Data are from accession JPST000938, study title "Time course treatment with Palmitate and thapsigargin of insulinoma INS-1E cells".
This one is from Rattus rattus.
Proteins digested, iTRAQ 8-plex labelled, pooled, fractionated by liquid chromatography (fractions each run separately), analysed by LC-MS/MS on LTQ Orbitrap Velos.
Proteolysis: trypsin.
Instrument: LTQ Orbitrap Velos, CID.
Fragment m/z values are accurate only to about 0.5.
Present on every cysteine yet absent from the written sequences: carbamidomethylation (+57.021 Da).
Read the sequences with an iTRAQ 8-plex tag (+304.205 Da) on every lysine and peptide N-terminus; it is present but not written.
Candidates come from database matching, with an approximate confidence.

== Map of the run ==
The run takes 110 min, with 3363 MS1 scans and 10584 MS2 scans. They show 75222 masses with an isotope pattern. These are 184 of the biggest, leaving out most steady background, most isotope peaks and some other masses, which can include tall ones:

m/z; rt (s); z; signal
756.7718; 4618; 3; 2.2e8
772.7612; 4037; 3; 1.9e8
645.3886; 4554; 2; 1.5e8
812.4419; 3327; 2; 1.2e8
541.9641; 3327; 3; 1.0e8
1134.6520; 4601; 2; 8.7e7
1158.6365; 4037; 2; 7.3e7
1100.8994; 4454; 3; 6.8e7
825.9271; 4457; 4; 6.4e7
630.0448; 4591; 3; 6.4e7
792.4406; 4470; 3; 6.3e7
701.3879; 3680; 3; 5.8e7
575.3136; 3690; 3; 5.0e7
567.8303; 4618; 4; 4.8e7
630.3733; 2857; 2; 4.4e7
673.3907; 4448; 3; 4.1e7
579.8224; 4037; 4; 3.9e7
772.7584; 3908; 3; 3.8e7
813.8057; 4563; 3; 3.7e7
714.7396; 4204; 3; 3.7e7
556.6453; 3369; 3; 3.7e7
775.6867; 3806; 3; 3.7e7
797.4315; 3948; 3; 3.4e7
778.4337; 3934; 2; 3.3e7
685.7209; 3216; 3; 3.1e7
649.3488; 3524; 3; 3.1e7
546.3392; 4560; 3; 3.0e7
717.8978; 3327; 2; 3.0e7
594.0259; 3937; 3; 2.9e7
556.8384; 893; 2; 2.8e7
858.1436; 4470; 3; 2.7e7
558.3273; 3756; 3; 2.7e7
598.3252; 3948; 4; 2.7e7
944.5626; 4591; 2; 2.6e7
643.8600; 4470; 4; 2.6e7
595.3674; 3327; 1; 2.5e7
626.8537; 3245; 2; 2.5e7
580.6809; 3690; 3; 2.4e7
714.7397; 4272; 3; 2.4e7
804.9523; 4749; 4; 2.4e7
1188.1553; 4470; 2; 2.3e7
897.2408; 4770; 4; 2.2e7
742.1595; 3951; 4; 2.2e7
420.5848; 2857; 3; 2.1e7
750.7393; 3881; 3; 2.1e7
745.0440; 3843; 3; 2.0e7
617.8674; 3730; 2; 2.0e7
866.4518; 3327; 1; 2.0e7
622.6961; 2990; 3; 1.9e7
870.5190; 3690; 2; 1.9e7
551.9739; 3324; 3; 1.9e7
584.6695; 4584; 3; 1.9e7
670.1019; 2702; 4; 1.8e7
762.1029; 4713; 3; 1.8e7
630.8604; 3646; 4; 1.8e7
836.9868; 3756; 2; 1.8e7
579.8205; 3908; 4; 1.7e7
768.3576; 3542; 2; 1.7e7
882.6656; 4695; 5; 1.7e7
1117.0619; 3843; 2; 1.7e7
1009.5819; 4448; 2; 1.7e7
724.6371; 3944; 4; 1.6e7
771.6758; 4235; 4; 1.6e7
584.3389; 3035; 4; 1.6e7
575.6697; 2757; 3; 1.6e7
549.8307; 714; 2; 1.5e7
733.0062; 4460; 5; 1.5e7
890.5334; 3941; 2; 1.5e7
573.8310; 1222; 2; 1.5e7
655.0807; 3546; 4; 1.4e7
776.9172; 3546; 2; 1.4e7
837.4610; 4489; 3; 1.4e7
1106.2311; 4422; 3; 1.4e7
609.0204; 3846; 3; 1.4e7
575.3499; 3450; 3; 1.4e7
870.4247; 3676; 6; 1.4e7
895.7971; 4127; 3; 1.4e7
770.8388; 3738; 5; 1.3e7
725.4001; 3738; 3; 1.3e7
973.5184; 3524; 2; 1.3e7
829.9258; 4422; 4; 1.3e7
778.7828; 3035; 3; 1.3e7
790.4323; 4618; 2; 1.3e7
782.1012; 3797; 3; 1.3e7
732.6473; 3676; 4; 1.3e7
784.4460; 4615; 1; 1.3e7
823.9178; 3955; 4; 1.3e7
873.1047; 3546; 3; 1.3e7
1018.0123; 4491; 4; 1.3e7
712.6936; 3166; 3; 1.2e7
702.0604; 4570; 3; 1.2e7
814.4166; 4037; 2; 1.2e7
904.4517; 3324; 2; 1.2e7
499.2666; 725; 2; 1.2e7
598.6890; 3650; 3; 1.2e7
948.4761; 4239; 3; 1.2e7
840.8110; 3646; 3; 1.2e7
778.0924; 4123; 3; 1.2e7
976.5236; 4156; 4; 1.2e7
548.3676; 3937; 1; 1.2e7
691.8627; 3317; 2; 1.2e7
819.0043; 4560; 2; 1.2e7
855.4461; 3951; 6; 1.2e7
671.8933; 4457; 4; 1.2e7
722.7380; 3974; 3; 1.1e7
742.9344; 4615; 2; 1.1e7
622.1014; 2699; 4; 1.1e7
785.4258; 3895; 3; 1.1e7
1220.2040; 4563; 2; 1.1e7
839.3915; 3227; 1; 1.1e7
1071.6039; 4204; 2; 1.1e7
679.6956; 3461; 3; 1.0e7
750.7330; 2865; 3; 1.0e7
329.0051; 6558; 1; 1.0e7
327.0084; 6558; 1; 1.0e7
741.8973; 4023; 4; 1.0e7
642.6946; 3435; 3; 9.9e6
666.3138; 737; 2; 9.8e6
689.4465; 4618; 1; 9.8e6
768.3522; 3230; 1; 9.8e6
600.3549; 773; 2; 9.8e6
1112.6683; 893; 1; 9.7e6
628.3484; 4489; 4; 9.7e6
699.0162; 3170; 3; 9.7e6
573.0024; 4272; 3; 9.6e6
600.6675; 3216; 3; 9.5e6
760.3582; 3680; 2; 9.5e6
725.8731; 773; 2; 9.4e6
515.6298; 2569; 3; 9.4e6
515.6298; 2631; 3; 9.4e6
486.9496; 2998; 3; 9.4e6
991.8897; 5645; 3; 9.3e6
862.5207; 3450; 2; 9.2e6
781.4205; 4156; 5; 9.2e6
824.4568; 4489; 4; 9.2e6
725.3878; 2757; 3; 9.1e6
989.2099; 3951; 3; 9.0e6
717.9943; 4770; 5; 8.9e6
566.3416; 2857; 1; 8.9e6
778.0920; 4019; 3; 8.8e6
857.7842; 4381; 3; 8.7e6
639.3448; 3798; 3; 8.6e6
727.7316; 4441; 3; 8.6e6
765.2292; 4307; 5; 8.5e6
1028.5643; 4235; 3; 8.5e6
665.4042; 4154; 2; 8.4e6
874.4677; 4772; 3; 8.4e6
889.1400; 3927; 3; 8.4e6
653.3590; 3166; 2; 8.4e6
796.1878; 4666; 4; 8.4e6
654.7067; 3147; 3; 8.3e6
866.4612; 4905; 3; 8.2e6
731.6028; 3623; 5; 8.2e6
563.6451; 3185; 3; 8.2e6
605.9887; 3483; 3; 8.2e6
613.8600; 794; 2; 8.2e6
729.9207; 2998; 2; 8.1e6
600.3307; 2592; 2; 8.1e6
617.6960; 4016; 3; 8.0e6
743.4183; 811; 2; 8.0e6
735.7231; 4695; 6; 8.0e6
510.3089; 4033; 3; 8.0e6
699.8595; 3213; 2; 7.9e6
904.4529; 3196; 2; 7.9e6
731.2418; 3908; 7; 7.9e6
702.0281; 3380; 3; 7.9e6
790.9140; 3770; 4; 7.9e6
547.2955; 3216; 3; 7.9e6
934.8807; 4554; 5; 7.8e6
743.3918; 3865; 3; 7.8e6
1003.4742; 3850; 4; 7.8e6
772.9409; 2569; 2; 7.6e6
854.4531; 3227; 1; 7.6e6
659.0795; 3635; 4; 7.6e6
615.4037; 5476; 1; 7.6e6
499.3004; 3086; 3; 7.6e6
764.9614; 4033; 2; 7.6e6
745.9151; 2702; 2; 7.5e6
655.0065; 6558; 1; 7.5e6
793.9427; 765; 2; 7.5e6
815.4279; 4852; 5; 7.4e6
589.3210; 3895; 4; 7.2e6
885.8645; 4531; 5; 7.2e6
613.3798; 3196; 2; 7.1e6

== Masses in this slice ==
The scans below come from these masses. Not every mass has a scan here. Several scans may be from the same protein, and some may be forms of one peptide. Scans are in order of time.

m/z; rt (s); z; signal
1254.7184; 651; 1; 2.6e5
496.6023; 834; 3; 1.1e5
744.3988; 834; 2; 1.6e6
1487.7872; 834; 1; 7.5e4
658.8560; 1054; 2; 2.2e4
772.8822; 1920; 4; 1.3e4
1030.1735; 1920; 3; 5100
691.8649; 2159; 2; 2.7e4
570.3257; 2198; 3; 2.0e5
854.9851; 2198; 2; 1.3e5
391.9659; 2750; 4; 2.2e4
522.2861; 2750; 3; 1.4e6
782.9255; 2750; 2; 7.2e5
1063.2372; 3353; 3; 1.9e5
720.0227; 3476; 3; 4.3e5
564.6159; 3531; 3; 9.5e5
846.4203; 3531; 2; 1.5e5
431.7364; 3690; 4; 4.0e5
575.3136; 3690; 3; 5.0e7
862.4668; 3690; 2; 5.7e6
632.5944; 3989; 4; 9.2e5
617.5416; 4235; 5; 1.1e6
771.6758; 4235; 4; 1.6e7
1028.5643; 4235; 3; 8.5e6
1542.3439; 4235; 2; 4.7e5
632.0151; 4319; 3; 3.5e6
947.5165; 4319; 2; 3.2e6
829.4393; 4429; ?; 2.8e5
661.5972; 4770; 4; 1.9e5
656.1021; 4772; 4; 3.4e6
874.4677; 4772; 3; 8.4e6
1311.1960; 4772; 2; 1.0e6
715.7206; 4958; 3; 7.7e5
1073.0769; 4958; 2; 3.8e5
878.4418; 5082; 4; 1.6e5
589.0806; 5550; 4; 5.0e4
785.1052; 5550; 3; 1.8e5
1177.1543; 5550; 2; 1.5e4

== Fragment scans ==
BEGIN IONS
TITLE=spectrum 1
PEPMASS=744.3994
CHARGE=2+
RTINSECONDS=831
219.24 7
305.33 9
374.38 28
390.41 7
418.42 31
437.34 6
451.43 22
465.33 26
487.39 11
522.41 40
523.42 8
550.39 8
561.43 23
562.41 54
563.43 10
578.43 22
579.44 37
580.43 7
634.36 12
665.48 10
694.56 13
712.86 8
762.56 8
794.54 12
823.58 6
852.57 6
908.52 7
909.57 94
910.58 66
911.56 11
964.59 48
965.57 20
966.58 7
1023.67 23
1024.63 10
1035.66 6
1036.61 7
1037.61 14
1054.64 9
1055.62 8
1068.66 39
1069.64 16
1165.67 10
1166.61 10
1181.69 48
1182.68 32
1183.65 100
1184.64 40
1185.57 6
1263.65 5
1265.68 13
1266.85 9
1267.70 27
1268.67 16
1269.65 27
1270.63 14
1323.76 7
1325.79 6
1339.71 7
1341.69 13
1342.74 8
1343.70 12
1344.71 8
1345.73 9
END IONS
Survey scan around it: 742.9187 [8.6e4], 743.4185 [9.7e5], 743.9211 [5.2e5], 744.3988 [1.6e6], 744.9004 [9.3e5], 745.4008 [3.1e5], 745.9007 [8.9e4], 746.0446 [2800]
Peak assignments: 451.43 y1 +K; 579.44 y2 +Q; 694.56 y3 +D; 823.58 y4 +E; 910.58 y5 +S; 1023.67 y6 +I; 465.33 b1 +C; 578.43 b2 +I; 665.48 b3 +S; 794.54 b4 +E; 909.57 b5 +D; 1037.61 b6 +Q; 561.43 y2-H2O; 562.41 y2-NH3; 437.34 a1; 550.39 a2; 563.43 y2-NH3 iso1; 580.43 y2 iso1; 911.56 y5 iso1; 1024.63 y6 iso1
Proposed peptides:
1. CISEDQK | confident, 99%
From: Cell growth-regulating nucleolar protein (Lyar, Q6AYK5, Rattus norvegicus)

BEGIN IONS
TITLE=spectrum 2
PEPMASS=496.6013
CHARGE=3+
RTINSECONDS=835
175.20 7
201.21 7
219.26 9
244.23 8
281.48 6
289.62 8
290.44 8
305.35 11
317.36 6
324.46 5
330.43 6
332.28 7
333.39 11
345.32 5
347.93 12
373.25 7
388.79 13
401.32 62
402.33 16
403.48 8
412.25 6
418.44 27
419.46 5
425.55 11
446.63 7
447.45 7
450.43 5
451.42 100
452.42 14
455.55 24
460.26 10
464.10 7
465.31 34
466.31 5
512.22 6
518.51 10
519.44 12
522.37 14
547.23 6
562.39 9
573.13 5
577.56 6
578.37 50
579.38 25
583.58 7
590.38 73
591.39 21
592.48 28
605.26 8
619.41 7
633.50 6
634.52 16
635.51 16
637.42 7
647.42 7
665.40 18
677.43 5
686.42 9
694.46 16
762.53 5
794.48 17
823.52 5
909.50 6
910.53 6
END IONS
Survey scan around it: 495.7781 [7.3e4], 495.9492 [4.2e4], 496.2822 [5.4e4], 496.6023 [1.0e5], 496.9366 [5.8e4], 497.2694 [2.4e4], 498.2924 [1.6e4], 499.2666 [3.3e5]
The same neutral mass as scan 1, at another charge and at about the same time. Shared peaks include scan 1's b3, b4, b5, y1, y2, y3, y4 and y5.
Peak assignments: 451.42 y1 +K; 579.38 y2 +Q; 694.46 y3 +D; 347.93 y3++; 823.52 y4 +E; 412.25 y4++; 910.53 y5 +S; 465.31 b1 +C; 578.37 b2 +I; 665.40 b3 +S; 333.39 b3++; 794.48 b4 +E; 909.50 b5 +D; 519.44 b6++ +Q; 562.39 y2-NH3; 677.43 y3-NH3; 647.42 b3-H2O; 388.79 b4-H2O++; 637.42 a3; 455.55 b5++ or y5++; 452.42 y1 iso1; 466.31 b1 iso1
Proposed peptides:
1. CISEDQK | confident, 99%
From: Cell growth-regulating nucleolar protein (Lyar, Q6AYK5, Rattus norvegicus)

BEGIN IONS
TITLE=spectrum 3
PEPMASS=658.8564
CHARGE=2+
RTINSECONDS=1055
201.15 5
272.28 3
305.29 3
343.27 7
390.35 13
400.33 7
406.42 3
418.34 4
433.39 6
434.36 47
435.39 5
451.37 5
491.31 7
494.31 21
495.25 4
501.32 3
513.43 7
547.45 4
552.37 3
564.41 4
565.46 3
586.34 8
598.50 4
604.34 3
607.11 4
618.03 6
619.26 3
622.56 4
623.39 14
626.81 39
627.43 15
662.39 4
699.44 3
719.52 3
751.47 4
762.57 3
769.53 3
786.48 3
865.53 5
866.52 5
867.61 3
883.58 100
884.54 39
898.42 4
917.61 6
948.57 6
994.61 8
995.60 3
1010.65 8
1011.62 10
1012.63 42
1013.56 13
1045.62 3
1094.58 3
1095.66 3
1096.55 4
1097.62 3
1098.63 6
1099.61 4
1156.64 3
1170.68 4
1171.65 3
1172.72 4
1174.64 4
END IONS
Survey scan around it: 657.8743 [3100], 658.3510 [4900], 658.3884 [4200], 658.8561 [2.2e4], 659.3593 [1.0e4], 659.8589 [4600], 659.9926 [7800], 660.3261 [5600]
Peak assignments: 272.28 y2 +PR; 400.33 y3 +Q; 586.34 y5 +GE; 699.44 y6 +L; 786.48 y7 +S; 883.58 y8 +P; 434.36 b1 +E; 917.61 b6; 1045.62 b7 +Q; 769.53 y7-NH3; 865.53 y8-H2O; 866.52 y8-NH3; 513.43 b2-H2O; 406.42 a1; 435.39 b1 iso1; 867.61 y8-NH3 iso1; 884.54 y8 iso1
Proposed peptides:
1. EPSLGEQPR | fairly confident, 95%
From: Microtubule crosslinking factor 1 (Mtcl1, A0A8I6AVZ7, Rattus norvegicus)

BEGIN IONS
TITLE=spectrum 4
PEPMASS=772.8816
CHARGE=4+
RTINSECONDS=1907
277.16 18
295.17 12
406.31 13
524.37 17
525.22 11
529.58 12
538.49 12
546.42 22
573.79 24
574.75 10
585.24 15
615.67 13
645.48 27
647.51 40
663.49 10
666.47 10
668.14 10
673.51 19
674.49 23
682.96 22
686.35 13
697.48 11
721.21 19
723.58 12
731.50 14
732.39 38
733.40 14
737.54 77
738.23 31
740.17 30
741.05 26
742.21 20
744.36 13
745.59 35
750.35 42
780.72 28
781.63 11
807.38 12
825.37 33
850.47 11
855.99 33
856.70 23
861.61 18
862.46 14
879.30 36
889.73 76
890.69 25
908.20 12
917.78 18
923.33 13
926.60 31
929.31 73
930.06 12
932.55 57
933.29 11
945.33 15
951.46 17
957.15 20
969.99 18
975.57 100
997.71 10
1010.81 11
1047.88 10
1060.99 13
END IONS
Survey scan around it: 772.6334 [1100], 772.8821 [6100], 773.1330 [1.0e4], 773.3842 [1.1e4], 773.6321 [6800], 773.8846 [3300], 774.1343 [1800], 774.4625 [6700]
Peak assignments: 295.17 y2 +EM(+15.99); 524.37 y4 +TQ; 750.35 y6 +PE; 879.30 y7 +E; 538.49 b7++; 573.79 b8++ +A; 647.51 b9++ +M(+15.99); 682.96 b10++ +A; 740.17 b11++ +N; 825.37 b13++ +GI; 737.54 b15+++ +EK; 855.99 b18+++ +EPE; 932.55 b20+++ +TQ; 975.57 b21+++ +E; 546.42 a2; 889.73 b14++ or b19+++
Proposed peptides:
1. RLNEGNSAM(+15.99)ANGIEKEPETQEM(+15.99) | confident, 99%
From: Septin-9 (Septin9, Q9QZR6, Rattus norvegicus)

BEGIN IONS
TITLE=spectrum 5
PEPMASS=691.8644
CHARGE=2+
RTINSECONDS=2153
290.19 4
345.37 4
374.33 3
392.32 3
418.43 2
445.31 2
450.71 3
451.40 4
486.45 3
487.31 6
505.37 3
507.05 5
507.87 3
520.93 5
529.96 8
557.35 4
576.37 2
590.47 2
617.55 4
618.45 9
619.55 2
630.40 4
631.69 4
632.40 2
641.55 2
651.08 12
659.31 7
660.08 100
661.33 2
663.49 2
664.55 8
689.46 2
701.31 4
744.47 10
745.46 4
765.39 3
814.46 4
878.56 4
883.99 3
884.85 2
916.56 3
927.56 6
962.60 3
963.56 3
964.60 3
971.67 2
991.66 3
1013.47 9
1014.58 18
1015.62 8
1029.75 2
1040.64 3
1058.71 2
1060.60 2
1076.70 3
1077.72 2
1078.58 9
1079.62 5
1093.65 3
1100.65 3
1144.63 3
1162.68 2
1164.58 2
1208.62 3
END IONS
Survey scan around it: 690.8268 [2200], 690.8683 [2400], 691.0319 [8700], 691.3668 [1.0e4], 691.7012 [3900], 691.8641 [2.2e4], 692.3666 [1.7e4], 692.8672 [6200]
Peak assignments: 290.19 y2 +DR; 765.39 y6; 392.32 b1 +S; 505.37 b2 +L; 618.45 b3 +L; 689.46 b4 +A; 1093.65 b7 +M(+15.99)QE; 1208.62 b8 +D; 487.31 b2-H2O; 1076.70 b7-NH3; 590.47 a3; 619.55 b3 iso1; 1077.72 b7-NH3 iso1
Proposed peptides:
1. SLLAM(+15.99)QEDR | fairly confident, 90%
From: Rho GTPase activating protein 6 (Arhgap6, A0A8I6AAE4, Rattus norvegicus)

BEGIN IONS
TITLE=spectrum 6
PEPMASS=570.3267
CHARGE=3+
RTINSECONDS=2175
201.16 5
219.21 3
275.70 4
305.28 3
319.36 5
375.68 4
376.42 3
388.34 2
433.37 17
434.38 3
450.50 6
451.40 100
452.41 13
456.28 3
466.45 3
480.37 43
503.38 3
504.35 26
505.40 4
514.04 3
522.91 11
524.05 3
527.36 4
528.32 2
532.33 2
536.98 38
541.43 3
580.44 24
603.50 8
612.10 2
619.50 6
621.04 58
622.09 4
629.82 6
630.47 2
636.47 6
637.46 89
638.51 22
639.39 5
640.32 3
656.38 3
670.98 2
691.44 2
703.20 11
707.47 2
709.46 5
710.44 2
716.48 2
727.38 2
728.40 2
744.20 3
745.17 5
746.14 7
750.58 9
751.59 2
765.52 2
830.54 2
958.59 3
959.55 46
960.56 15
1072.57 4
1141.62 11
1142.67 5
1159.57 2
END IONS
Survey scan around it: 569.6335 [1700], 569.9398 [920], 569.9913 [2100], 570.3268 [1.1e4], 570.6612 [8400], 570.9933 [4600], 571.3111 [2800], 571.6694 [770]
Peak assignments: 451.40 y1 +K; 637.46 y3 +SV; 319.36 y3++; 750.58 y4 +I; 603.50 y8++; 433.37 b1 +Q; 504.35 b2 +A; 716.48 b4 +PD; 830.54 b5 +N; 959.55 b6 +E; 480.37 b6++; 1072.57 b7 +I; 536.98 b7++; 1159.57 b8 +S; 580.44 b8++; 619.50 y3-H2O; 1141.62 b8-H2O; 621.04 b9-H2O++; 452.41 y1 iso1; 505.40 b2 iso1; 638.51 y3 iso1; 751.59 y4 iso1; 960.56 b6 iso1
Proposed peptides:
1. QAPDNEISVK | confident, 99%
From: Cell growth-regulating nucleolar protein (Lyar, Q6AYK5, Rattus norvegicus)

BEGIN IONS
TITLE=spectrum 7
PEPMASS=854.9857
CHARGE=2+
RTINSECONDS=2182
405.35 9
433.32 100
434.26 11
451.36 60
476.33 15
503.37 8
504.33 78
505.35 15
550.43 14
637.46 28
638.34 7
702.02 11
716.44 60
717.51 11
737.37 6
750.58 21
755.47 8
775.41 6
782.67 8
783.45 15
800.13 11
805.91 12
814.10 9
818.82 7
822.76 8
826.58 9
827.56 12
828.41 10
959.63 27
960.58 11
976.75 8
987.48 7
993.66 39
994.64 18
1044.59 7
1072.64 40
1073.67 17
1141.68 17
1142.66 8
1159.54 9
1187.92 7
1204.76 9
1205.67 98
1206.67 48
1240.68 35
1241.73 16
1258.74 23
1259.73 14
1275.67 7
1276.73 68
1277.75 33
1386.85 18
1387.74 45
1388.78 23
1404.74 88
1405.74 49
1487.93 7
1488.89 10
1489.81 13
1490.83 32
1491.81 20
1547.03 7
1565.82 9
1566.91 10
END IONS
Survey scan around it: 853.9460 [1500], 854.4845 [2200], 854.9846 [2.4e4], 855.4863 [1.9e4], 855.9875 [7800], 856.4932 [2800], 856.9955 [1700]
Same neutral mass as scan 6, in a different charge state and at about the same time. The peaks in common include scan 6's b2, b4, b6, b7, b8, y1, y3 and y4.
Peak assignments: 451.36 y1 +K; 550.43 y2 +V; 637.46 y3 +S; 750.58 y4 +I; 993.66 y6 +NE; 1205.67 y8 +PD; 1276.73 y9 +A; 433.32 b1 +Q; 504.33 b2 +A; 716.44 b4 +PD; 959.63 b6 +NE; 1072.64 b7 +I; 1159.54 b8 +S; 1258.74 b9 +V; 976.75 y6-NH3; 1141.68 b8-H2O; 1240.68 b9-H2O; 405.35 a1; 476.33 a2; 1044.59 a7; 434.26 b1 iso1; 505.35 b2 iso1; 638.34 y3 iso1; 717.51 b4 iso1; 960.58 b6 iso1; 994.64 y6 iso1; 1073.67 b7 iso1; 1206.67 y8 iso1; 1241.73 b9-H2O iso1; 1277.75 y9 iso1
Proposed peptides:
1. QAPDNEISVK | confident, 99%
From: Cell growth-regulating nucleolar protein (Lyar, Q6AYK5, Rattus norvegicus)

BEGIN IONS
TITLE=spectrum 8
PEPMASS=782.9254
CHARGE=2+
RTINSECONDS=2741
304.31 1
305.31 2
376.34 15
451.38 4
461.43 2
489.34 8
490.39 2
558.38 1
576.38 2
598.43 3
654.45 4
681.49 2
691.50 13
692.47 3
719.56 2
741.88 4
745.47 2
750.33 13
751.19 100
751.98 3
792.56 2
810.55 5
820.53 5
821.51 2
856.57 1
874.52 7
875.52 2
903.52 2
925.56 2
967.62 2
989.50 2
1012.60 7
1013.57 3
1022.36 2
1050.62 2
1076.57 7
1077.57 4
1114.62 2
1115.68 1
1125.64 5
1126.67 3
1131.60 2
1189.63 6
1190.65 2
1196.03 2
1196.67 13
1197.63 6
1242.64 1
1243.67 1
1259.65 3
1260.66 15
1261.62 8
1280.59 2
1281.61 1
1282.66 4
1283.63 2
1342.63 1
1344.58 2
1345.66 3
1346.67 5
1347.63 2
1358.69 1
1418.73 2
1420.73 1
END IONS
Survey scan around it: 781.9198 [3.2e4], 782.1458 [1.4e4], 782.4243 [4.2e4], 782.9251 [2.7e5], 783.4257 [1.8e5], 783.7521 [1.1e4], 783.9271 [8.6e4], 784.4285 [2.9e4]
Peak assignments: 451.38 y1 +K; 598.43 y2 +F; 745.47 y3 +M(+15.99); 874.52 y4 +E; 989.50 y5 +D; 1076.57 y6 +S; 1189.63 y7 +I; 376.34 b1 +A; 489.34 b2 +I; 691.50 b4 +SD; 820.53 b5 +E; 1114.62 b7 +M(+15.99)F; 490.39 b2 iso1; 692.47 b4 iso1; 821.51 b5 iso1; 875.52 y4 iso1; 1077.57 y6 iso1; 1115.68 b7 iso1; 1190.65 y7 iso1
Proposed peptides:
1. AISDEM(+15.99)FK | confident, 99%
From: Dystonin (Dst, A0A8I5ZQD4, Rattus norvegicus)

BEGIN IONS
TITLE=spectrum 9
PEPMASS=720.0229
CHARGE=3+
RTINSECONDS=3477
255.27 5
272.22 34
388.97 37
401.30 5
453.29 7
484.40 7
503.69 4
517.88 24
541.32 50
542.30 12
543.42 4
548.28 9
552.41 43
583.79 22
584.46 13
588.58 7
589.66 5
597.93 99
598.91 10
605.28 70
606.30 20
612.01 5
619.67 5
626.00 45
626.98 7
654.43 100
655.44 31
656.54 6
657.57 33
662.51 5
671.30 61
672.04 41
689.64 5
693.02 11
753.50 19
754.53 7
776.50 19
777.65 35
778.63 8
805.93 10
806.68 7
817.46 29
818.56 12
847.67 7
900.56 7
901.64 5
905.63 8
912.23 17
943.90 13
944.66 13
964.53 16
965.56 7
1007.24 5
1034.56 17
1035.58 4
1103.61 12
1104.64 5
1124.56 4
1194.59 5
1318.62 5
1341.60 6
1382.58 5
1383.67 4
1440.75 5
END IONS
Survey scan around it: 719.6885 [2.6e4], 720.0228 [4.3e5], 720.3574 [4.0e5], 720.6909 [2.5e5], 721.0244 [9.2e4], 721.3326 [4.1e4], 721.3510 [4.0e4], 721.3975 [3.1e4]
Peak assignments: 272.22 y2 +PR; 401.30 y3 +E; 548.28 y4 +M(+15.99); 605.28 y5 +G; 817.46 y7 +VL; 964.53 y8 +F; 1124.56 y9 +C; 1382.58 y11 +EE; 776.50 b4; 388.97 b4++; 905.63 b5 +E; 453.29 b5++; 1034.56 b6 +E; 517.88 b6++; 1194.59 b7 +C; 597.93 b7++; 1341.60 b8 +F; 671.30 b8++; 1440.75 b9 +V; 777.65 b10++ +L; 805.93 b11++ +G; 943.90 b13++ +M(+15.99)E; 255.27 y2-NH3; 662.51 b8-H2O++; 606.30 y5 iso1; 818.56 y7 iso1; 965.56 y8 iso1; 1035.58 b6 iso1; 1383.67 y11 iso1
Proposed peptides:
1. RISDEECFVLGM(+15.99)EPR | confident, 99%
From: DNA-directed RNA polymerase subunit (Polr2a, D4A5A6, Rattus norvegicus)

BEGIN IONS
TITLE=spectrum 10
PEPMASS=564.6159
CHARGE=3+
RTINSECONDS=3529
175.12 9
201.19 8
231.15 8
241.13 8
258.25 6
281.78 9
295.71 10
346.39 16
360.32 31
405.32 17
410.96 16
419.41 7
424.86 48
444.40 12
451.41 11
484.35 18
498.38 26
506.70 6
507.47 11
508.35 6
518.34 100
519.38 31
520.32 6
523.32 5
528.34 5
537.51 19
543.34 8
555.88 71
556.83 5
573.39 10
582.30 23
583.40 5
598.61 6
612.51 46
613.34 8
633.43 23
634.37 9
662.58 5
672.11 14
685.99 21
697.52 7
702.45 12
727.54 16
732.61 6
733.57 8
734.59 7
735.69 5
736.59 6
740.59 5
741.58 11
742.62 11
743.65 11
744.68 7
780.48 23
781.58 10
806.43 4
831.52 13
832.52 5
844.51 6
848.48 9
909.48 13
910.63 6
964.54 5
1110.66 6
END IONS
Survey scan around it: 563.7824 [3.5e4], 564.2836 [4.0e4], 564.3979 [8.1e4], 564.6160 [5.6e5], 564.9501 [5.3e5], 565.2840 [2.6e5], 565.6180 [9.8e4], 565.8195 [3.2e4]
Peak assignments: 175.12 y1 +R; 582.30 y4 +LFM(+15.99); 697.52 y5 +D; 844.51 y6 +F; 231.15 b1++ +R; 295.71 b2++ +E; 360.32 b3++ +E; 848.48 b4 +E; 424.86 b4++; 498.38 b5++ +F; 1110.66 b6 +D; 555.88 b6++; 612.51 b7++ +L; 685.99 b8++ +F; 573.39 b2-NH3; 702.45 b3-NH3; 583.40 y4 iso1
Proposed peptides:
1. REEEFDLFM(+15.99)R | confident, 99%
From: SWI/SNF-related matrix-associated actin-dependent regulator of chromatin a2 (Smarca2, Q6DUH4, Rattus norvegicus)

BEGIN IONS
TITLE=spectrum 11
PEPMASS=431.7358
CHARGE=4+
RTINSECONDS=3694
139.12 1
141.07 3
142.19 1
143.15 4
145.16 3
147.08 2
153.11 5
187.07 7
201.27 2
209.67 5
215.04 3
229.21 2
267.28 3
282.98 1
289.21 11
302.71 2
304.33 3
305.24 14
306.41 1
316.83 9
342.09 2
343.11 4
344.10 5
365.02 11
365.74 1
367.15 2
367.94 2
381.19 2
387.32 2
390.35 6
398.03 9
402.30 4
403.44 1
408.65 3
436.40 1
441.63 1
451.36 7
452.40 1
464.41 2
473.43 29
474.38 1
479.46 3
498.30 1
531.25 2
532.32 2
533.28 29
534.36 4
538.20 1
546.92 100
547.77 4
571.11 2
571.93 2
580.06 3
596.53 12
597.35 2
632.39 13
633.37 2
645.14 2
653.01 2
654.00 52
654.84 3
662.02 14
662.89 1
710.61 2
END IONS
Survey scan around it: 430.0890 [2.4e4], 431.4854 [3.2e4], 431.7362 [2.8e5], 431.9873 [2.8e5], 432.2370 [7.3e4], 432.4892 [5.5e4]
Peak assignments: 289.21 y3 +GGR; 402.30 y4 +I; 473.43 y8++; 546.92 y9++ +F; 365.02 y9+++; 596.53 y10++ +V; 398.03 y10+++; 654.00 y11++ +D; 533.28 b2 +ID; 632.39 b3 +V; 316.83 b3++; 662.02 b8++; 403.44 y4 iso1; 534.36 b2 iso1; 633.37 b3 iso1
Proposed peptides:
1. IDVFEREEIGGR | confident, 99%
From: Prenylcysteine oxidase 1 (Pcyox1, Q99ML5, Rattus norvegicus)

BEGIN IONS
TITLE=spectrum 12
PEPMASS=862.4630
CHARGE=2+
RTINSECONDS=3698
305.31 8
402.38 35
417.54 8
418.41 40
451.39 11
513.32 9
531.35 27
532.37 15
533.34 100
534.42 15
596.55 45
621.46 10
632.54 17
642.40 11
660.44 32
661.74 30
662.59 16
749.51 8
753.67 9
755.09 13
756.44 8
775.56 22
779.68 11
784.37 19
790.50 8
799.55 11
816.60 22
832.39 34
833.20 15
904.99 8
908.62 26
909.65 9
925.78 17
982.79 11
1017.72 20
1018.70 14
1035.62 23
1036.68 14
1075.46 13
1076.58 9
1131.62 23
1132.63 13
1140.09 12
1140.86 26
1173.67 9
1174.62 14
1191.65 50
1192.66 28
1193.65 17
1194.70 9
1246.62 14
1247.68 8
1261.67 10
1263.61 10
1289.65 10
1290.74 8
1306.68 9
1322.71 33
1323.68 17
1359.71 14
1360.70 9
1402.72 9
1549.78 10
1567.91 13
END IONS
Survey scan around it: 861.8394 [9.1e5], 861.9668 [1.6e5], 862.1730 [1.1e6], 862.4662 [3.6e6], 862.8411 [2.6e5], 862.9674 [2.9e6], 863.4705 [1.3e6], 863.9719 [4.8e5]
Same neutral mass as scan 11, in a different charge state and at about the same time. Recurring here: that scan's b2, b3, y4 and y10++.
Peak assignments: 402.38 y4; 531.35 y5 +E; 660.44 y6 +E; 816.60 y7 +R; 1191.65 y10 +VFE; 596.55 y10++; 1306.68 y11 +D; 418.41 b1 +I; 533.34 b2 +D; 632.54 b3 +V; 779.68 b4 +F; 908.62 b5 +E; 1322.71 b8 +REE; 1549.78 b11 +IGG; 513.32 y5-H2O; 642.40 y6-H2O; 799.55 y7-NH3; 1173.67 y10-H2O; 1174.62 y10-NH3; 1289.65 y11-NH3; 534.42 b2 iso1; 909.65 b5 iso1; 1192.66 y10 iso1; 1290.74 y11-NH3 iso1; 1323.68 b8 iso1
Proposed peptides:
1. IDVFEREEIGGR | confident, 99%
From: Prenylcysteine oxidase 1 (Pcyox1, Q99ML5, Rattus norvegicus)

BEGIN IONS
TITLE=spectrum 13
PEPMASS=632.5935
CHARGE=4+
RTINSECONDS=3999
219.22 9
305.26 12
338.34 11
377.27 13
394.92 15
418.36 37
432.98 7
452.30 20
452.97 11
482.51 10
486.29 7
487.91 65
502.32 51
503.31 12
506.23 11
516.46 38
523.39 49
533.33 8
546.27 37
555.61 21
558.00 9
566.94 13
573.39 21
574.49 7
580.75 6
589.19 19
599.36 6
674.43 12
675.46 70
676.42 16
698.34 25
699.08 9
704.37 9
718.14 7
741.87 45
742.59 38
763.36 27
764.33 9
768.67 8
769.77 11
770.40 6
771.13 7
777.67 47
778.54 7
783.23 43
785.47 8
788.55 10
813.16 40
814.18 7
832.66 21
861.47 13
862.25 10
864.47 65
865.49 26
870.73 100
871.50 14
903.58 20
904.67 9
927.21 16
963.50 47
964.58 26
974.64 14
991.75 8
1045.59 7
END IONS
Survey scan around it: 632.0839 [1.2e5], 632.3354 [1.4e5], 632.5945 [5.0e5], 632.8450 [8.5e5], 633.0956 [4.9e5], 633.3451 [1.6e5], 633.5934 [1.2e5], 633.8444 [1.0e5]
Peak assignments: 377.27 y2 +W(+15.99)R; 506.23 y3 +E; 763.36 y5 +EQ; 864.47 y6 +T; 432.98 y6++; 963.50 y7 +V; 482.51 y7++; 741.87 y9++ +SK; 777.67 y10++ +A; 813.16 y11++ +A; 870.73 y12++ +D; 580.75 y12+++; 927.21 y13++ +L; 991.75 y14++ +E; 704.37 y15+++ +Q; 418.36 b1 +L; 546.27 b2 +Q; 675.46 b3 +E; 788.55 b4 +L; 394.92 b4++; 903.58 b5 +D; 974.64 b6 +A; 1045.59 b7 +A; 566.94 b8++ +S; 783.23 b9++ +K; 832.66 b10++ +V; 768.67 y10-H2O++; 861.47 y12-H2O++; 558.00 b8-H2O++; 698.34 y8++ or y15-H2O+++; 676.42 b3 iso1; 764.33 y5 iso1; 865.49 y6 iso1; 904.67 b5 iso1; 964.58 y7 iso1
Proposed peptides:
1. LQELDAASKVTEQEW(+15.99)R | leaning, 75%
From: Clathrin light chain B (Cltb, P08082, Rattus norvegicus), if the peptide is right

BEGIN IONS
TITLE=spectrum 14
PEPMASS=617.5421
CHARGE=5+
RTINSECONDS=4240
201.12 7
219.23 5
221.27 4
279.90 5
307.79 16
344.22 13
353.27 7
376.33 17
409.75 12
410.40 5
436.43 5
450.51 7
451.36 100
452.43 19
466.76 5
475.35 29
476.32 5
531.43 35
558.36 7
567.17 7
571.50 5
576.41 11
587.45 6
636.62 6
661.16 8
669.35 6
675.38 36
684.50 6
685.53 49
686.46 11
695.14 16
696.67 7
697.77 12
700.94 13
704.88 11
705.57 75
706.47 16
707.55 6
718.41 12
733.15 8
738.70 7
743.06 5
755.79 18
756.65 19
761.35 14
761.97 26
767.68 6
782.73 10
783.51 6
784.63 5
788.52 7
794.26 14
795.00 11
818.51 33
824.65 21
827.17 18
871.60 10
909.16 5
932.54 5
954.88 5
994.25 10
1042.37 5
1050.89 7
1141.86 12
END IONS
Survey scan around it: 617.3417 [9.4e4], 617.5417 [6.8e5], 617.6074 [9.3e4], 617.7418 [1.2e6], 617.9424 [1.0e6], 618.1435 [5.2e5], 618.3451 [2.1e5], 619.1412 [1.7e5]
Peak assignments: 451.36 y1 +K; 307.79 y2++ +Y; 685.53 y3 +A; 871.60 y5 +SV; 436.43 y5++; 684.50 y9++; 675.38 y15+++; 718.41 y16+++ +E; 376.33 b1 +A; 475.35 b2 +V; 576.41 b3 +T; 705.57 b4 +E; 818.51 b5 +L; 409.75 b5++; 932.54 b6 +N; 531.43 b7++ +E; 994.25 b15++; 558.36 b3-H2O; 1141.86 b18-H2O++; 452.43 y1 iso1; 476.32 b2 iso1; 686.46 y3 iso1; 706.47 b4 iso1
Proposed peptides:
1. AVTELNEPLSNEDRNLLSVAYK | confident, 99%
From: 14-3-3 protein eta (Ywhah, P68511, Rattus norvegicus)

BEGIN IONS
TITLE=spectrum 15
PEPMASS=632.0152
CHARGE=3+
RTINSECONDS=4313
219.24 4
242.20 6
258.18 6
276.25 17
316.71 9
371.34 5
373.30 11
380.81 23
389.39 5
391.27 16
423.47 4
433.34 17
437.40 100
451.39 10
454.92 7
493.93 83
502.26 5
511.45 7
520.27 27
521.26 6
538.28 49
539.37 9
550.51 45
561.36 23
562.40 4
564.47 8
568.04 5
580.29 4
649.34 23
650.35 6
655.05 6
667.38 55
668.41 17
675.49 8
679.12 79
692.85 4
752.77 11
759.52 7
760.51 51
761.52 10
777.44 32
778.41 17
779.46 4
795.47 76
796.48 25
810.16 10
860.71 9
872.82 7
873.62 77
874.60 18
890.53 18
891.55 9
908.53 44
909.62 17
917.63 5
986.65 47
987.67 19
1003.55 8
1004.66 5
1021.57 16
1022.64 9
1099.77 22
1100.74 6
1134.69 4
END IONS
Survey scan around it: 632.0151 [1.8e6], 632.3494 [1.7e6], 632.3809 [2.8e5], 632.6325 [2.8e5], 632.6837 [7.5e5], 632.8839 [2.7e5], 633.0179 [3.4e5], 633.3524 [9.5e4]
Peak assignments: 276.25 y2 +TR; 391.27 y3 +D; 538.28 y4 +F; 667.38 y5 +E; 795.47 y6 +Q; 908.53 y7 +L; 454.92 y7++; 1021.57 y8 +L; 511.45 y8++; 1134.69 y9 +I; 568.04 y9++; 433.34 b1 +Q; 561.36 b2 +Q; 316.71 b3++ +A; 760.51 b4 +Q; 380.81 b4++; 873.62 b5 +I; 437.40 b5++; 986.65 b6 +L; 493.93 b6++; 1099.77 b7 +L; 550.51 b7++; 679.12 b9++ +QE; 752.77 b10++ +F; 810.16 b11++ +D; 860.71 b12++ +T; 258.18 y2-H2O; 373.30 y3-H2O; 520.27 y4-H2O; 649.34 y5-H2O; 389.39 y6-H2O++; 890.53 y7-H2O; 1003.55 y8-H2O; 521.26 y4-H2O iso1; 539.37 y4 iso1; 562.40 b2 iso1; 668.41 y5 iso1; 761.52 b4 iso1; 796.48 y6 iso1; 874.60 b5 iso1; 891.55 y7-H2O iso1; 909.62 y7 iso1; 987.67 b6 iso1; 1004.66 y8-H2O iso1; 1022.64 y8 iso1; 1100.74 b7 iso1
Proposed peptides:
1. QQAQILLQEFDTR | confident, 99%
From: Dystonin (Dst, A0A8I5ZQD4, Rattus norvegicus)

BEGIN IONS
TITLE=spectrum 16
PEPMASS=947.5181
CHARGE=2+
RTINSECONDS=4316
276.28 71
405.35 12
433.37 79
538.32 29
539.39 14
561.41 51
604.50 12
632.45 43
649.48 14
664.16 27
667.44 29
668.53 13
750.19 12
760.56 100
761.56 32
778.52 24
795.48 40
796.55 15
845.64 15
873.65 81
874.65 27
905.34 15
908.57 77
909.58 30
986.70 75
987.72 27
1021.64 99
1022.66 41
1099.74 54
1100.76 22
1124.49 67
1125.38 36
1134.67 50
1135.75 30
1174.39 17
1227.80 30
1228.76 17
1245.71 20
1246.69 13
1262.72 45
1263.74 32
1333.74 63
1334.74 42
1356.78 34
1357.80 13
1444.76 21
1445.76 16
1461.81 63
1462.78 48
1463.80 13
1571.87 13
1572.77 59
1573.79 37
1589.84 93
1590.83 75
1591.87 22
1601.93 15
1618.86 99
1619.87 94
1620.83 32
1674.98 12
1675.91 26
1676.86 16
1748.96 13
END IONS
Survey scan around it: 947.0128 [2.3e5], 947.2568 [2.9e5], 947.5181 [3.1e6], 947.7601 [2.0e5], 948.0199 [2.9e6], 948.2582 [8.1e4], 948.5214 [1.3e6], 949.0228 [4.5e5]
The same neutral mass as scan 15, at another charge and at about the same time. The peaks in common include that scan's b7, y2, y4, y5, y6, y7, y8 and y9.
Peak assignments: 276.28 y2 +TR; 538.32 y4 +FD; 667.44 y5 +E; 795.48 y6 +Q; 908.57 y7 +L; 1021.64 y8 +L; 1134.67 y9 +I; 1262.72 y10 +Q; 1333.74 y11 +A; 1461.81 y12 +Q; 433.37 b1 +Q; 561.41 b2 +Q; 632.45 b3 +A; 760.56 b4 +Q; 873.65 b5 +I; 986.70 b6 +L; 1099.74 b7 +L; 1227.80 b8 +Q; 1356.78 b9 +E; 1618.86 b11 +FD; 778.52 y6-NH3; 1245.71 y10-NH3; 1444.76 y12-NH3; 1601.93 b11-NH3; 405.35 a1; 604.50 a3; 845.64 a5; 668.53 y5 iso1; 761.56 b4 iso1; 796.55 y6 iso1; 874.65 b5 iso1; 909.58 y7 iso1; 987.72 b6 iso1; 1022.66 y8 iso1; 1100.76 b7 iso1; 1135.75 y9 iso1; 1228.76 b8 iso1; 1246.69 y10-NH3 iso1; 1263.74 y10 iso1; 1334.74 y11 iso1; 1357.80 b9 iso1; 1445.76 y12-NH3 iso1; 1462.78 y12 iso1; 1619.87 b11 iso1
Proposed peptides:
1. QQAQILLQEFDTR | confident, 99%
From: Dystonin (Dst, A0A8I5ZQD4, Rattus norvegicus)

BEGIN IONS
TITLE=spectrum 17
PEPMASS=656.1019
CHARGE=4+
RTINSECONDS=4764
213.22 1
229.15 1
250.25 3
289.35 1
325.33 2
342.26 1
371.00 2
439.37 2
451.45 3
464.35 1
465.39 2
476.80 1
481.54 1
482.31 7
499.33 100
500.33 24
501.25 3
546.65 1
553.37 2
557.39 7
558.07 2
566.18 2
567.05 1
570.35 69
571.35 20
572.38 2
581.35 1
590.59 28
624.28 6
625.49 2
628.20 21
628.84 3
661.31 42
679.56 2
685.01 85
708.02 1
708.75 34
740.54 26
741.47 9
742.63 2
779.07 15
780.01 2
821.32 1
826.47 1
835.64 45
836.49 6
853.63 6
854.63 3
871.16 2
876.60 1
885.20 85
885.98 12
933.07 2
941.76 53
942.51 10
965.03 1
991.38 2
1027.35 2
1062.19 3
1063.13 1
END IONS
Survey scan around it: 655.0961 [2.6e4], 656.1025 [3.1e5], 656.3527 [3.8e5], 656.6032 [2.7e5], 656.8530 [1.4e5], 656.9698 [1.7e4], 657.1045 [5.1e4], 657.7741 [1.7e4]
Peak assignments: 499.33 y4; 250.25 y4++; 570.35 y5 +A; 740.54 y7 +VA; 853.63 y8 +L; 679.56 b4; 465.39 b6++ +IH; 779.07 b11++; 835.64 b12++ +I; 885.20 b13++ +V; 941.76 b14++ +L; 991.38 b15++ +V; 1062.19 b17++ +AA; 482.31 y4-NH3; 553.37 y5-NH3; 661.31 b4-H2O; 500.33 y4 iso1; 571.35 y5 iso1; 741.47 y7 iso1; 854.63 y8 iso1
Proposed peptides:
1. TGSEIHSDFYDIVLVAAPLNR | confident, 99%
From: Prenylcysteine oxidase 1 (Pcyox1, Q99ML5, Rattus norvegicus)

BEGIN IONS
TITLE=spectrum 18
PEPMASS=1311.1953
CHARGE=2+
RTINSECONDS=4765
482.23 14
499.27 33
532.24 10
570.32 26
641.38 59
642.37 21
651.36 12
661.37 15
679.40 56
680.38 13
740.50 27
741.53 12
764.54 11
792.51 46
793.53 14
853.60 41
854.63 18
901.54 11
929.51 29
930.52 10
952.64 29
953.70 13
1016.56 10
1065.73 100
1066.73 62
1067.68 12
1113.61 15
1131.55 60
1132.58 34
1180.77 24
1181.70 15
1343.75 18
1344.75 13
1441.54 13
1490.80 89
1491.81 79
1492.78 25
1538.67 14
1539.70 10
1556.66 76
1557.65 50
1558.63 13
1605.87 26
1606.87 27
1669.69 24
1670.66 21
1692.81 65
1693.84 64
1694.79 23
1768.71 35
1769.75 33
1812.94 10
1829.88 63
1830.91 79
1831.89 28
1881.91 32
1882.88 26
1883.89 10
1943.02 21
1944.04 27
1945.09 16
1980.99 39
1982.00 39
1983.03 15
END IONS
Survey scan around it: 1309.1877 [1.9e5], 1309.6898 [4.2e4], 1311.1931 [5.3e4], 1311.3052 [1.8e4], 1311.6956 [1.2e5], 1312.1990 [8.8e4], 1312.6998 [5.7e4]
The same neutral mass as scan 17, in a different charge state and at about the same time. Recurring here: scan 17's b4, y4, y5, y7 and y8.
Peak assignments: 499.27 y4; 570.32 y5 +A; 641.38 y6 +A; 740.50 y7 +V; 853.60 y8 +L; 952.64 y9 +V; 1065.73 y10 +I; 1180.77 y11 +D; 1343.75 y12 +Y; 1490.80 y13 +F; 1605.87 y14 +D; 1692.81 y15 +S; 1829.88 y16 +H; 1943.02 y17 +I; 679.40 b4; 792.51 b5 +I; 929.51 b6 +H; 1016.56 b7 +S; 1131.55 b8 +D; 1441.54 b10 +FY; 1556.66 b11 +D; 1669.69 b12 +I; 1881.91 b14 +VL; 1980.99 b15 +V; 482.23 y4-NH3; 1812.94 y16-NH3; 532.24 b3-H2O; 661.37 b4-H2O; 1113.61 b8-H2O; 1538.67 b11-H2O; 651.36 a4; 901.54 a6; 642.37 y6 iso1; 680.38 b4 iso1; 741.53 y7 iso1; 793.53 b5 iso1; 854.63 y8 iso1; 930.52 b6 iso1; 953.70 y9 iso1; 1066.73 y10 iso1; 1132.58 b8 iso1; 1181.70 y11 iso1; 1344.75 y12 iso1; 1491.81 y13 iso1; 1539.70 b11-H2O iso1; 1557.65 b11 iso1; 1606.87 y14 iso1; 1670.66 b12 iso1; 1693.84 y15 iso1; 1830.91 y16 iso1; 1882.88 b14 iso1; 1944.04 y17 iso1; 1982.00 b15 iso1
Proposed peptides:
1. TGSEIHSDFYDIVLVAAPLNR | confident, 99%
From: Prenylcysteine oxidase 1 (Pcyox1, Q99ML5, Rattus norvegicus)

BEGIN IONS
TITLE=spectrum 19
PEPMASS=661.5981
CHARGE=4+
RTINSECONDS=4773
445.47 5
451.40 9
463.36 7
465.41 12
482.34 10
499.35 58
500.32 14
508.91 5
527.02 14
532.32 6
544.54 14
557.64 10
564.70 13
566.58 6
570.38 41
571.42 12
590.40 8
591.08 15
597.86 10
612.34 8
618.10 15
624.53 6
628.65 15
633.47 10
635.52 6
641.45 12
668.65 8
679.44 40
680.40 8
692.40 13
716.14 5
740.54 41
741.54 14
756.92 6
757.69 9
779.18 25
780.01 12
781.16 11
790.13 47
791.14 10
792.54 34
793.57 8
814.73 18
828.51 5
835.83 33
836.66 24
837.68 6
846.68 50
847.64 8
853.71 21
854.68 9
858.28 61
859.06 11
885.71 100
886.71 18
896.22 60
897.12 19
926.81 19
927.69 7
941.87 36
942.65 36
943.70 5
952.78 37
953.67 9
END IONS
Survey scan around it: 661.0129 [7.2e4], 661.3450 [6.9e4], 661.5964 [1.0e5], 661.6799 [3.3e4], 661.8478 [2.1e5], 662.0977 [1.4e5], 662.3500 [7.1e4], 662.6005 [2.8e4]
Peak assignments: nothing assigned
Proposed peptides: no confident match

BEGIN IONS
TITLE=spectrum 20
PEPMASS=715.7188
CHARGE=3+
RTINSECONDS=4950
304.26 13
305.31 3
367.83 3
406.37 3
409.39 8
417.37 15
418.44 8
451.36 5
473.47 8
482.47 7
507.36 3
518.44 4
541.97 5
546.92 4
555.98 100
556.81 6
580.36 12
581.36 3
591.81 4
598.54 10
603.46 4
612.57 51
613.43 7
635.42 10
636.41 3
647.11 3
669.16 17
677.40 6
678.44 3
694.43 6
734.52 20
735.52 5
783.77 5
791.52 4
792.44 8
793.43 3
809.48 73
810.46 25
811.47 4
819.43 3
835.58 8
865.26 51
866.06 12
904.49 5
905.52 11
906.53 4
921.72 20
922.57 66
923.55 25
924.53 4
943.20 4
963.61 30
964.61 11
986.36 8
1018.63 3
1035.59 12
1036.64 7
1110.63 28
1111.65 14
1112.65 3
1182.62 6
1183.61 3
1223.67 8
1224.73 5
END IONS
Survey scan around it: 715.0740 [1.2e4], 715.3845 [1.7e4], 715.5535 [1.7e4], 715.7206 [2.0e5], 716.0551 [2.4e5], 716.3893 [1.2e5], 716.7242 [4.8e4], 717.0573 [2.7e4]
Peak assignments: 304.26 y2 +ER; 417.37 y3 +I; 580.36 y4 +Y; 694.43 y5 +N; 809.48 y6 +D; 922.57 y7 +L; 1035.59 y8 +I; 518.44 y8++; 1182.62 y9 +F; 591.81 y9++; 406.37 b1 +T; 507.36 b2 +T; 635.42 b3 +Q; 734.52 b4 +V; 835.58 b5 +T; 963.61 b6 +Q; 1110.63 b7 +F; 555.98 b7++; 1223.67 b8 +I; 612.57 b8++; 669.16 b9++ +L; 865.26 b12++ +DNY; 921.72 b13++ +I; 677.40 y5-NH3; 791.52 y6-H2O; 792.44 y6-NH3; 904.49 y7-H2O; 905.52 y7-NH3; 1018.63 y8-NH3; 546.92 b7-H2O++; 603.46 b8-H2O++; 581.36 y4 iso1; 636.41 b3 iso1; 678.44 y5-NH3 iso1; 735.52 b4 iso1; 793.43 y6-NH3 iso1; 810.46 y6 iso1; 906.53 y7-NH3 iso1; 923.55 y7 iso1; 964.61 b6 iso1; 1036.64 y8 iso1; 1111.65 b7 iso1; 1183.61 y9 iso1; 1224.73 b8 iso1
Proposed peptides:
1. TTQVTQFILDNYIER | confident, 99%
From: ATP-dependent DNA/RNA helicase DHX36 (Dhx36, D4A2Z8, Rattus norvegicus)

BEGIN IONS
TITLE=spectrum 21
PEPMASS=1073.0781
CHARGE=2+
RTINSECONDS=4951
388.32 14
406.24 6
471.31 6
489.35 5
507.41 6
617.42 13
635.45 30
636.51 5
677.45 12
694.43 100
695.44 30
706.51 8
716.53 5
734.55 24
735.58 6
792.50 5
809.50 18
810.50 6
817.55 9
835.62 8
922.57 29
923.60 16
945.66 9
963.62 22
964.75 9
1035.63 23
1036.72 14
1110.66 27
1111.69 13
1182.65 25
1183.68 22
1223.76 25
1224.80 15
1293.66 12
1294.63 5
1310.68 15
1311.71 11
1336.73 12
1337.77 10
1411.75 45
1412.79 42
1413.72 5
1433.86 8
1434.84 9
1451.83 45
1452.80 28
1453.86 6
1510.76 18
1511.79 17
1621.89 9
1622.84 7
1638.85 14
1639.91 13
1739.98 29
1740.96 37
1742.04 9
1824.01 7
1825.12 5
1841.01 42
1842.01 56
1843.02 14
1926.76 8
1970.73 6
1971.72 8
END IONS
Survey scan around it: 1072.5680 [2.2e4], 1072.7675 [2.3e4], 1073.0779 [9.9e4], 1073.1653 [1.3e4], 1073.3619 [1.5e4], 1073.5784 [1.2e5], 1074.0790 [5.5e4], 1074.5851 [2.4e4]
The same neutral mass as scan 20, in a different charge state and at about the same time. The peaks in common include that scan's b6, b7, b8, y5, y6, y7, y8 and y9.
Peak assignments: 694.43 y5; 809.50 y6 +D; 922.57 y7 +L; 1035.63 y8 +I; 1182.65 y9 +F; 1310.68 y10 +Q; 1411.75 y11 +T; 1510.76 y12 +V; 1638.85 y13 +Q; 1739.98 y14 +T; 406.24 b1 +T; 507.41 b2 +T; 635.45 b3 +Q; 734.55 b4 +V; 835.62 b5 +T; 963.62 b6 +Q; 1110.66 b7 +F; 1223.76 b8 +I; 1336.73 b9 +L; 1451.83 b10 +D; 1842.01 b13 +NYI; 677.45 y5-NH3; 792.50 y6-NH3; 1293.66 y10-NH3; 1621.89 y13-NH3; 489.35 b2-H2O; 617.42 b3-H2O; 716.53 b4-H2O; 817.55 b5-H2O; 945.66 b6-H2O; 1433.86 b10-H2O; 1434.84 b10-NH3; 1824.01 b13-H2O; 706.51 a4 or y11++; 636.51 b3 iso1; 695.44 y5 iso1; 735.58 b4 iso1; 810.50 y6 iso1; 923.60 y7 iso1; 964.75 b6 iso1; 1036.72 y8 iso1; 1111.69 b7 iso1; 1183.68 y9 iso1; 1224.80 b8 iso1; 1294.63 y10-NH3 iso1; 1311.71 y10 iso1; 1337.77 b9 iso1; 1412.79 y11 iso1; 1452.80 b10 iso1; 1511.79 y12 iso1; 1622.84 y13-NH3 iso1; 1639.91 y13 iso1; 1740.96 y14 iso1; 1843.02 b13 iso1
Proposed peptides:
1. TTQVTQFILDNYIER | confident, 99%
From: ATP-dependent DNA/RNA helicase DHX36 (Dhx36, D4A2Z8, Rattus norvegicus)

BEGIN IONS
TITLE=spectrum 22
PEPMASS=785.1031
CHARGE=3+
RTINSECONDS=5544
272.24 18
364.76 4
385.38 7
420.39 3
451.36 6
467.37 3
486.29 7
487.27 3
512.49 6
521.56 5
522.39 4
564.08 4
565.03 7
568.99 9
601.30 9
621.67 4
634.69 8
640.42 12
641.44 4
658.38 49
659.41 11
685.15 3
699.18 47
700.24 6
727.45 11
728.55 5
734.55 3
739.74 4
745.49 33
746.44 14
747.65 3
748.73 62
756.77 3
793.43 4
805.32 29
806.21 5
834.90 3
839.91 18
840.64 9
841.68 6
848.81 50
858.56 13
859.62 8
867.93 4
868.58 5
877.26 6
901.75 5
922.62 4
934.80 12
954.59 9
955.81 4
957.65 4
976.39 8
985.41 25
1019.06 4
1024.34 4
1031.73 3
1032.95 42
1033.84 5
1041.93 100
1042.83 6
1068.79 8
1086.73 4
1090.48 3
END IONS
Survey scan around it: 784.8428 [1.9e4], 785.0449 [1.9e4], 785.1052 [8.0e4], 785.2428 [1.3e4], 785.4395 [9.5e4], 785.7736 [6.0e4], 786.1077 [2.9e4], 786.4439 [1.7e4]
Peak assignments: 272.24 y2 +PR; 385.38 y3 +L; 486.29 y4 +T; 601.30 y5 +D; 658.38 y6 +G; 745.49 y7 +S; 858.56 y8 +L; 957.65 y9 +V; 1086.73 y10 +E; 420.39 b1 +D; 954.59 b6; 699.18 b10++; 748.73 b11++ +V; 805.32 b12++ +L; 848.81 b13++ +S; 934.80 b15++ +GD; 985.41 b16++ +T; 1041.93 b17++ +L; 640.42 y6-H2O; 727.45 y7-H2O; 568.99 b8-H2O++; 976.39 b16-H2O++ or b16-NH3++; 659.41 y6 iso1; 746.44 y7 iso1; 859.62 y8 iso1
Proposed peptides:
1. DGHNLISLLEVLSGDTLPR | confident, 99%
From: Dystonin (Dst, A0A8I5ZQD4, Rattus norvegicus)

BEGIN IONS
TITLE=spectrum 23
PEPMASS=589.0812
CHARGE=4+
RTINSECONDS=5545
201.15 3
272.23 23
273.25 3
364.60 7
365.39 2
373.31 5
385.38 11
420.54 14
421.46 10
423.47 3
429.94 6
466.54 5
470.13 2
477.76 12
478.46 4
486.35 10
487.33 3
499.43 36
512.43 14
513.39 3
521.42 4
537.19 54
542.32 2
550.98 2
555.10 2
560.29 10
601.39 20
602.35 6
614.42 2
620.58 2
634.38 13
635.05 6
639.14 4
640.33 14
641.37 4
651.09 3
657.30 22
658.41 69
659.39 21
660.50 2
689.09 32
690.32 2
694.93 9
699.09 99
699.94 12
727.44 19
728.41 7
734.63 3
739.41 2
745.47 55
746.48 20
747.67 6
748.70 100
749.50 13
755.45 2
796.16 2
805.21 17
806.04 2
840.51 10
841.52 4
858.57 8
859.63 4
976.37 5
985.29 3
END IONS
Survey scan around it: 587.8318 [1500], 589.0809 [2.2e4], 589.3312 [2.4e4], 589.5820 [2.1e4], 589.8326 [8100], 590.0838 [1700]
Same neutral mass as scan 22, in a different charge state and at about the same time. Shared peaks include scan 22's b16++, y2, y3, y4, y5, y6, y7 and y8.
Peak assignments: 272.23 y2 +PR; 385.38 y3 +L; 486.35 y4 +T; 601.39 y5 +D; 658.41 y6 +G; 745.47 y7 +S; 373.31 y7++; 858.57 y8 +L; 657.30 y12++; 614.42 b3 +DGH; 477.76 b6++ +NLI; 521.42 b7++ +S; 634.38 b9++ +LL; 699.09 b10++ +E; 748.70 b11++ +V; 805.21 b12++ +L; 985.29 b16++; 640.33 y6-H2O; 727.44 y7-H2O; 840.51 y8-H2O; 487.33 y4 iso1; 602.35 y5 iso1; 659.39 y6 iso1; 746.48 y7 iso1; 859.63 y8 iso1
Proposed peptides:
1. DGHNLISLLEVLSGDTLPR | confident, 99%
From: Dystonin (Dst, A0A8I5ZQD4, Rattus norvegicus)

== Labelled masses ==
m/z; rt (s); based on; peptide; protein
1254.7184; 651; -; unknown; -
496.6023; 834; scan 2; CISEDQK; Lyar
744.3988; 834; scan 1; CISEDQK; Lyar
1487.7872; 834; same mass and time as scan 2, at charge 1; CISEDQK; Lyar
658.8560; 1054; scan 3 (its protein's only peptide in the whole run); EPSLGEQPR; Mtcl1 (rests on one peptide)
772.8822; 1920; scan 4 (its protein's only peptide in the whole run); RLNEGNSAM(+15.99)ANGIEKEPETQEM(+15.99); Septin9 (rests on one peptide)
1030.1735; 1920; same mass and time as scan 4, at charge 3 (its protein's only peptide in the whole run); RLNEGNSAM(+15.99)ANGIEKEPETQEM(+15.99); Septin9 (rests on one peptide)
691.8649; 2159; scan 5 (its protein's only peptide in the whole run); SLLAM(+15.99)QEDR; Arhgap6 (rests on one peptide)
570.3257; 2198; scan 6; QAPDNEISVK; Lyar
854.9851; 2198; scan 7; QAPDNEISVK; Lyar
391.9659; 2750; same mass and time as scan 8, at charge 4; AISDEM(+15.99)FK; Dst
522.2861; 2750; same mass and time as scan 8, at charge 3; AISDEM(+15.99)FK; Dst
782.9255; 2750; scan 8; AISDEM(+15.99)FK; Dst
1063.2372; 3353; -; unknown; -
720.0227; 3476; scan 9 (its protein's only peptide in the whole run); RISDEECFVLGM(+15.99)EPR; Polr2a (rests on one peptide)
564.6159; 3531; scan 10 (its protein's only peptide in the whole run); REEEFDLFM(+15.99)R; Smarca2 (rests on one peptide)
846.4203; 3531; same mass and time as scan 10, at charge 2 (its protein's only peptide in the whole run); REEEFDLFM(+15.99)R; Smarca2 (rests on one peptide)
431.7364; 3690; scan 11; IDVFEREEIGGR; Pcyox1
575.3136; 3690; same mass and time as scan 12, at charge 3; IDVFEREEIGGR; Pcyox1
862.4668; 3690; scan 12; IDVFEREEIGGR; Pcyox1
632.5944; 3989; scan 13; LQELDAASKVTEQEW(+15.99)R (uncertain); Cltb, if the peptide is right
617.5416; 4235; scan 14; AVTELNEPLSNEDRNLLSVAYK; Ywhah
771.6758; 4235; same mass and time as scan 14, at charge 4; AVTELNEPLSNEDRNLLSVAYK; Ywhah
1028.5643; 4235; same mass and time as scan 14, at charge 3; AVTELNEPLSNEDRNLLSVAYK; Ywhah
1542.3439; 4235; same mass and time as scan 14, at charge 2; AVTELNEPLSNEDRNLLSVAYK; Ywhah
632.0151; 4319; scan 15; QQAQILLQEFDTR; Dst
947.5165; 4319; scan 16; QQAQILLQEFDTR; Dst
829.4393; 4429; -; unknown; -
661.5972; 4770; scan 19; unknown; -
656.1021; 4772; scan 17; TGSEIHSDFYDIVLVAAPLNR; Pcyox1
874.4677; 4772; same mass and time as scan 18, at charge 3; TGSEIHSDFYDIVLVAAPLNR; Pcyox1
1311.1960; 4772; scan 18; TGSEIHSDFYDIVLVAAPLNR; Pcyox1
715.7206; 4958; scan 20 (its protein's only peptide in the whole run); TTQVTQFILDNYIER; Dhx36 (rests on one peptide)
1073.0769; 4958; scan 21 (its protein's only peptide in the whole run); TTQVTQFILDNYIER; Dhx36 (rests on one peptide)
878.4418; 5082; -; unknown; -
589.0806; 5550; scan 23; DGHNLISLLEVLSGDTLPR; Dst
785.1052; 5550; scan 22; DGHNLISLLEVLSGDTLPR; Dst
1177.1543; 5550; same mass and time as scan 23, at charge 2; DGHNLISLLEVLSGDTLPR; Dst

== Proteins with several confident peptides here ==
- Scans 1, 2, 6 and 7: 2 peptides of Cell growth-regulating nucleolar protein (Lyar, Q6AYK5, Rattus norvegicus). These scans cover residues 51-57 and 328-337 of its 386 residues.
- Scans 8, 15, 16, 22 and 23: 3 peptides of Dystonin (Dst, A0A8I5ZQD4, Rattus norvegicus). These scans cover residues 243-261, 1418-1425 and 4759-4771 of its 7701 residues.
- Scans 11, 12, 17 and 18: 2 peptides of Prenylcysteine oxidase 1 (Pcyox1, Q99ML5, Rattus norvegicus). These scans cover residues 63-74 and 298-318 of its 504 residues.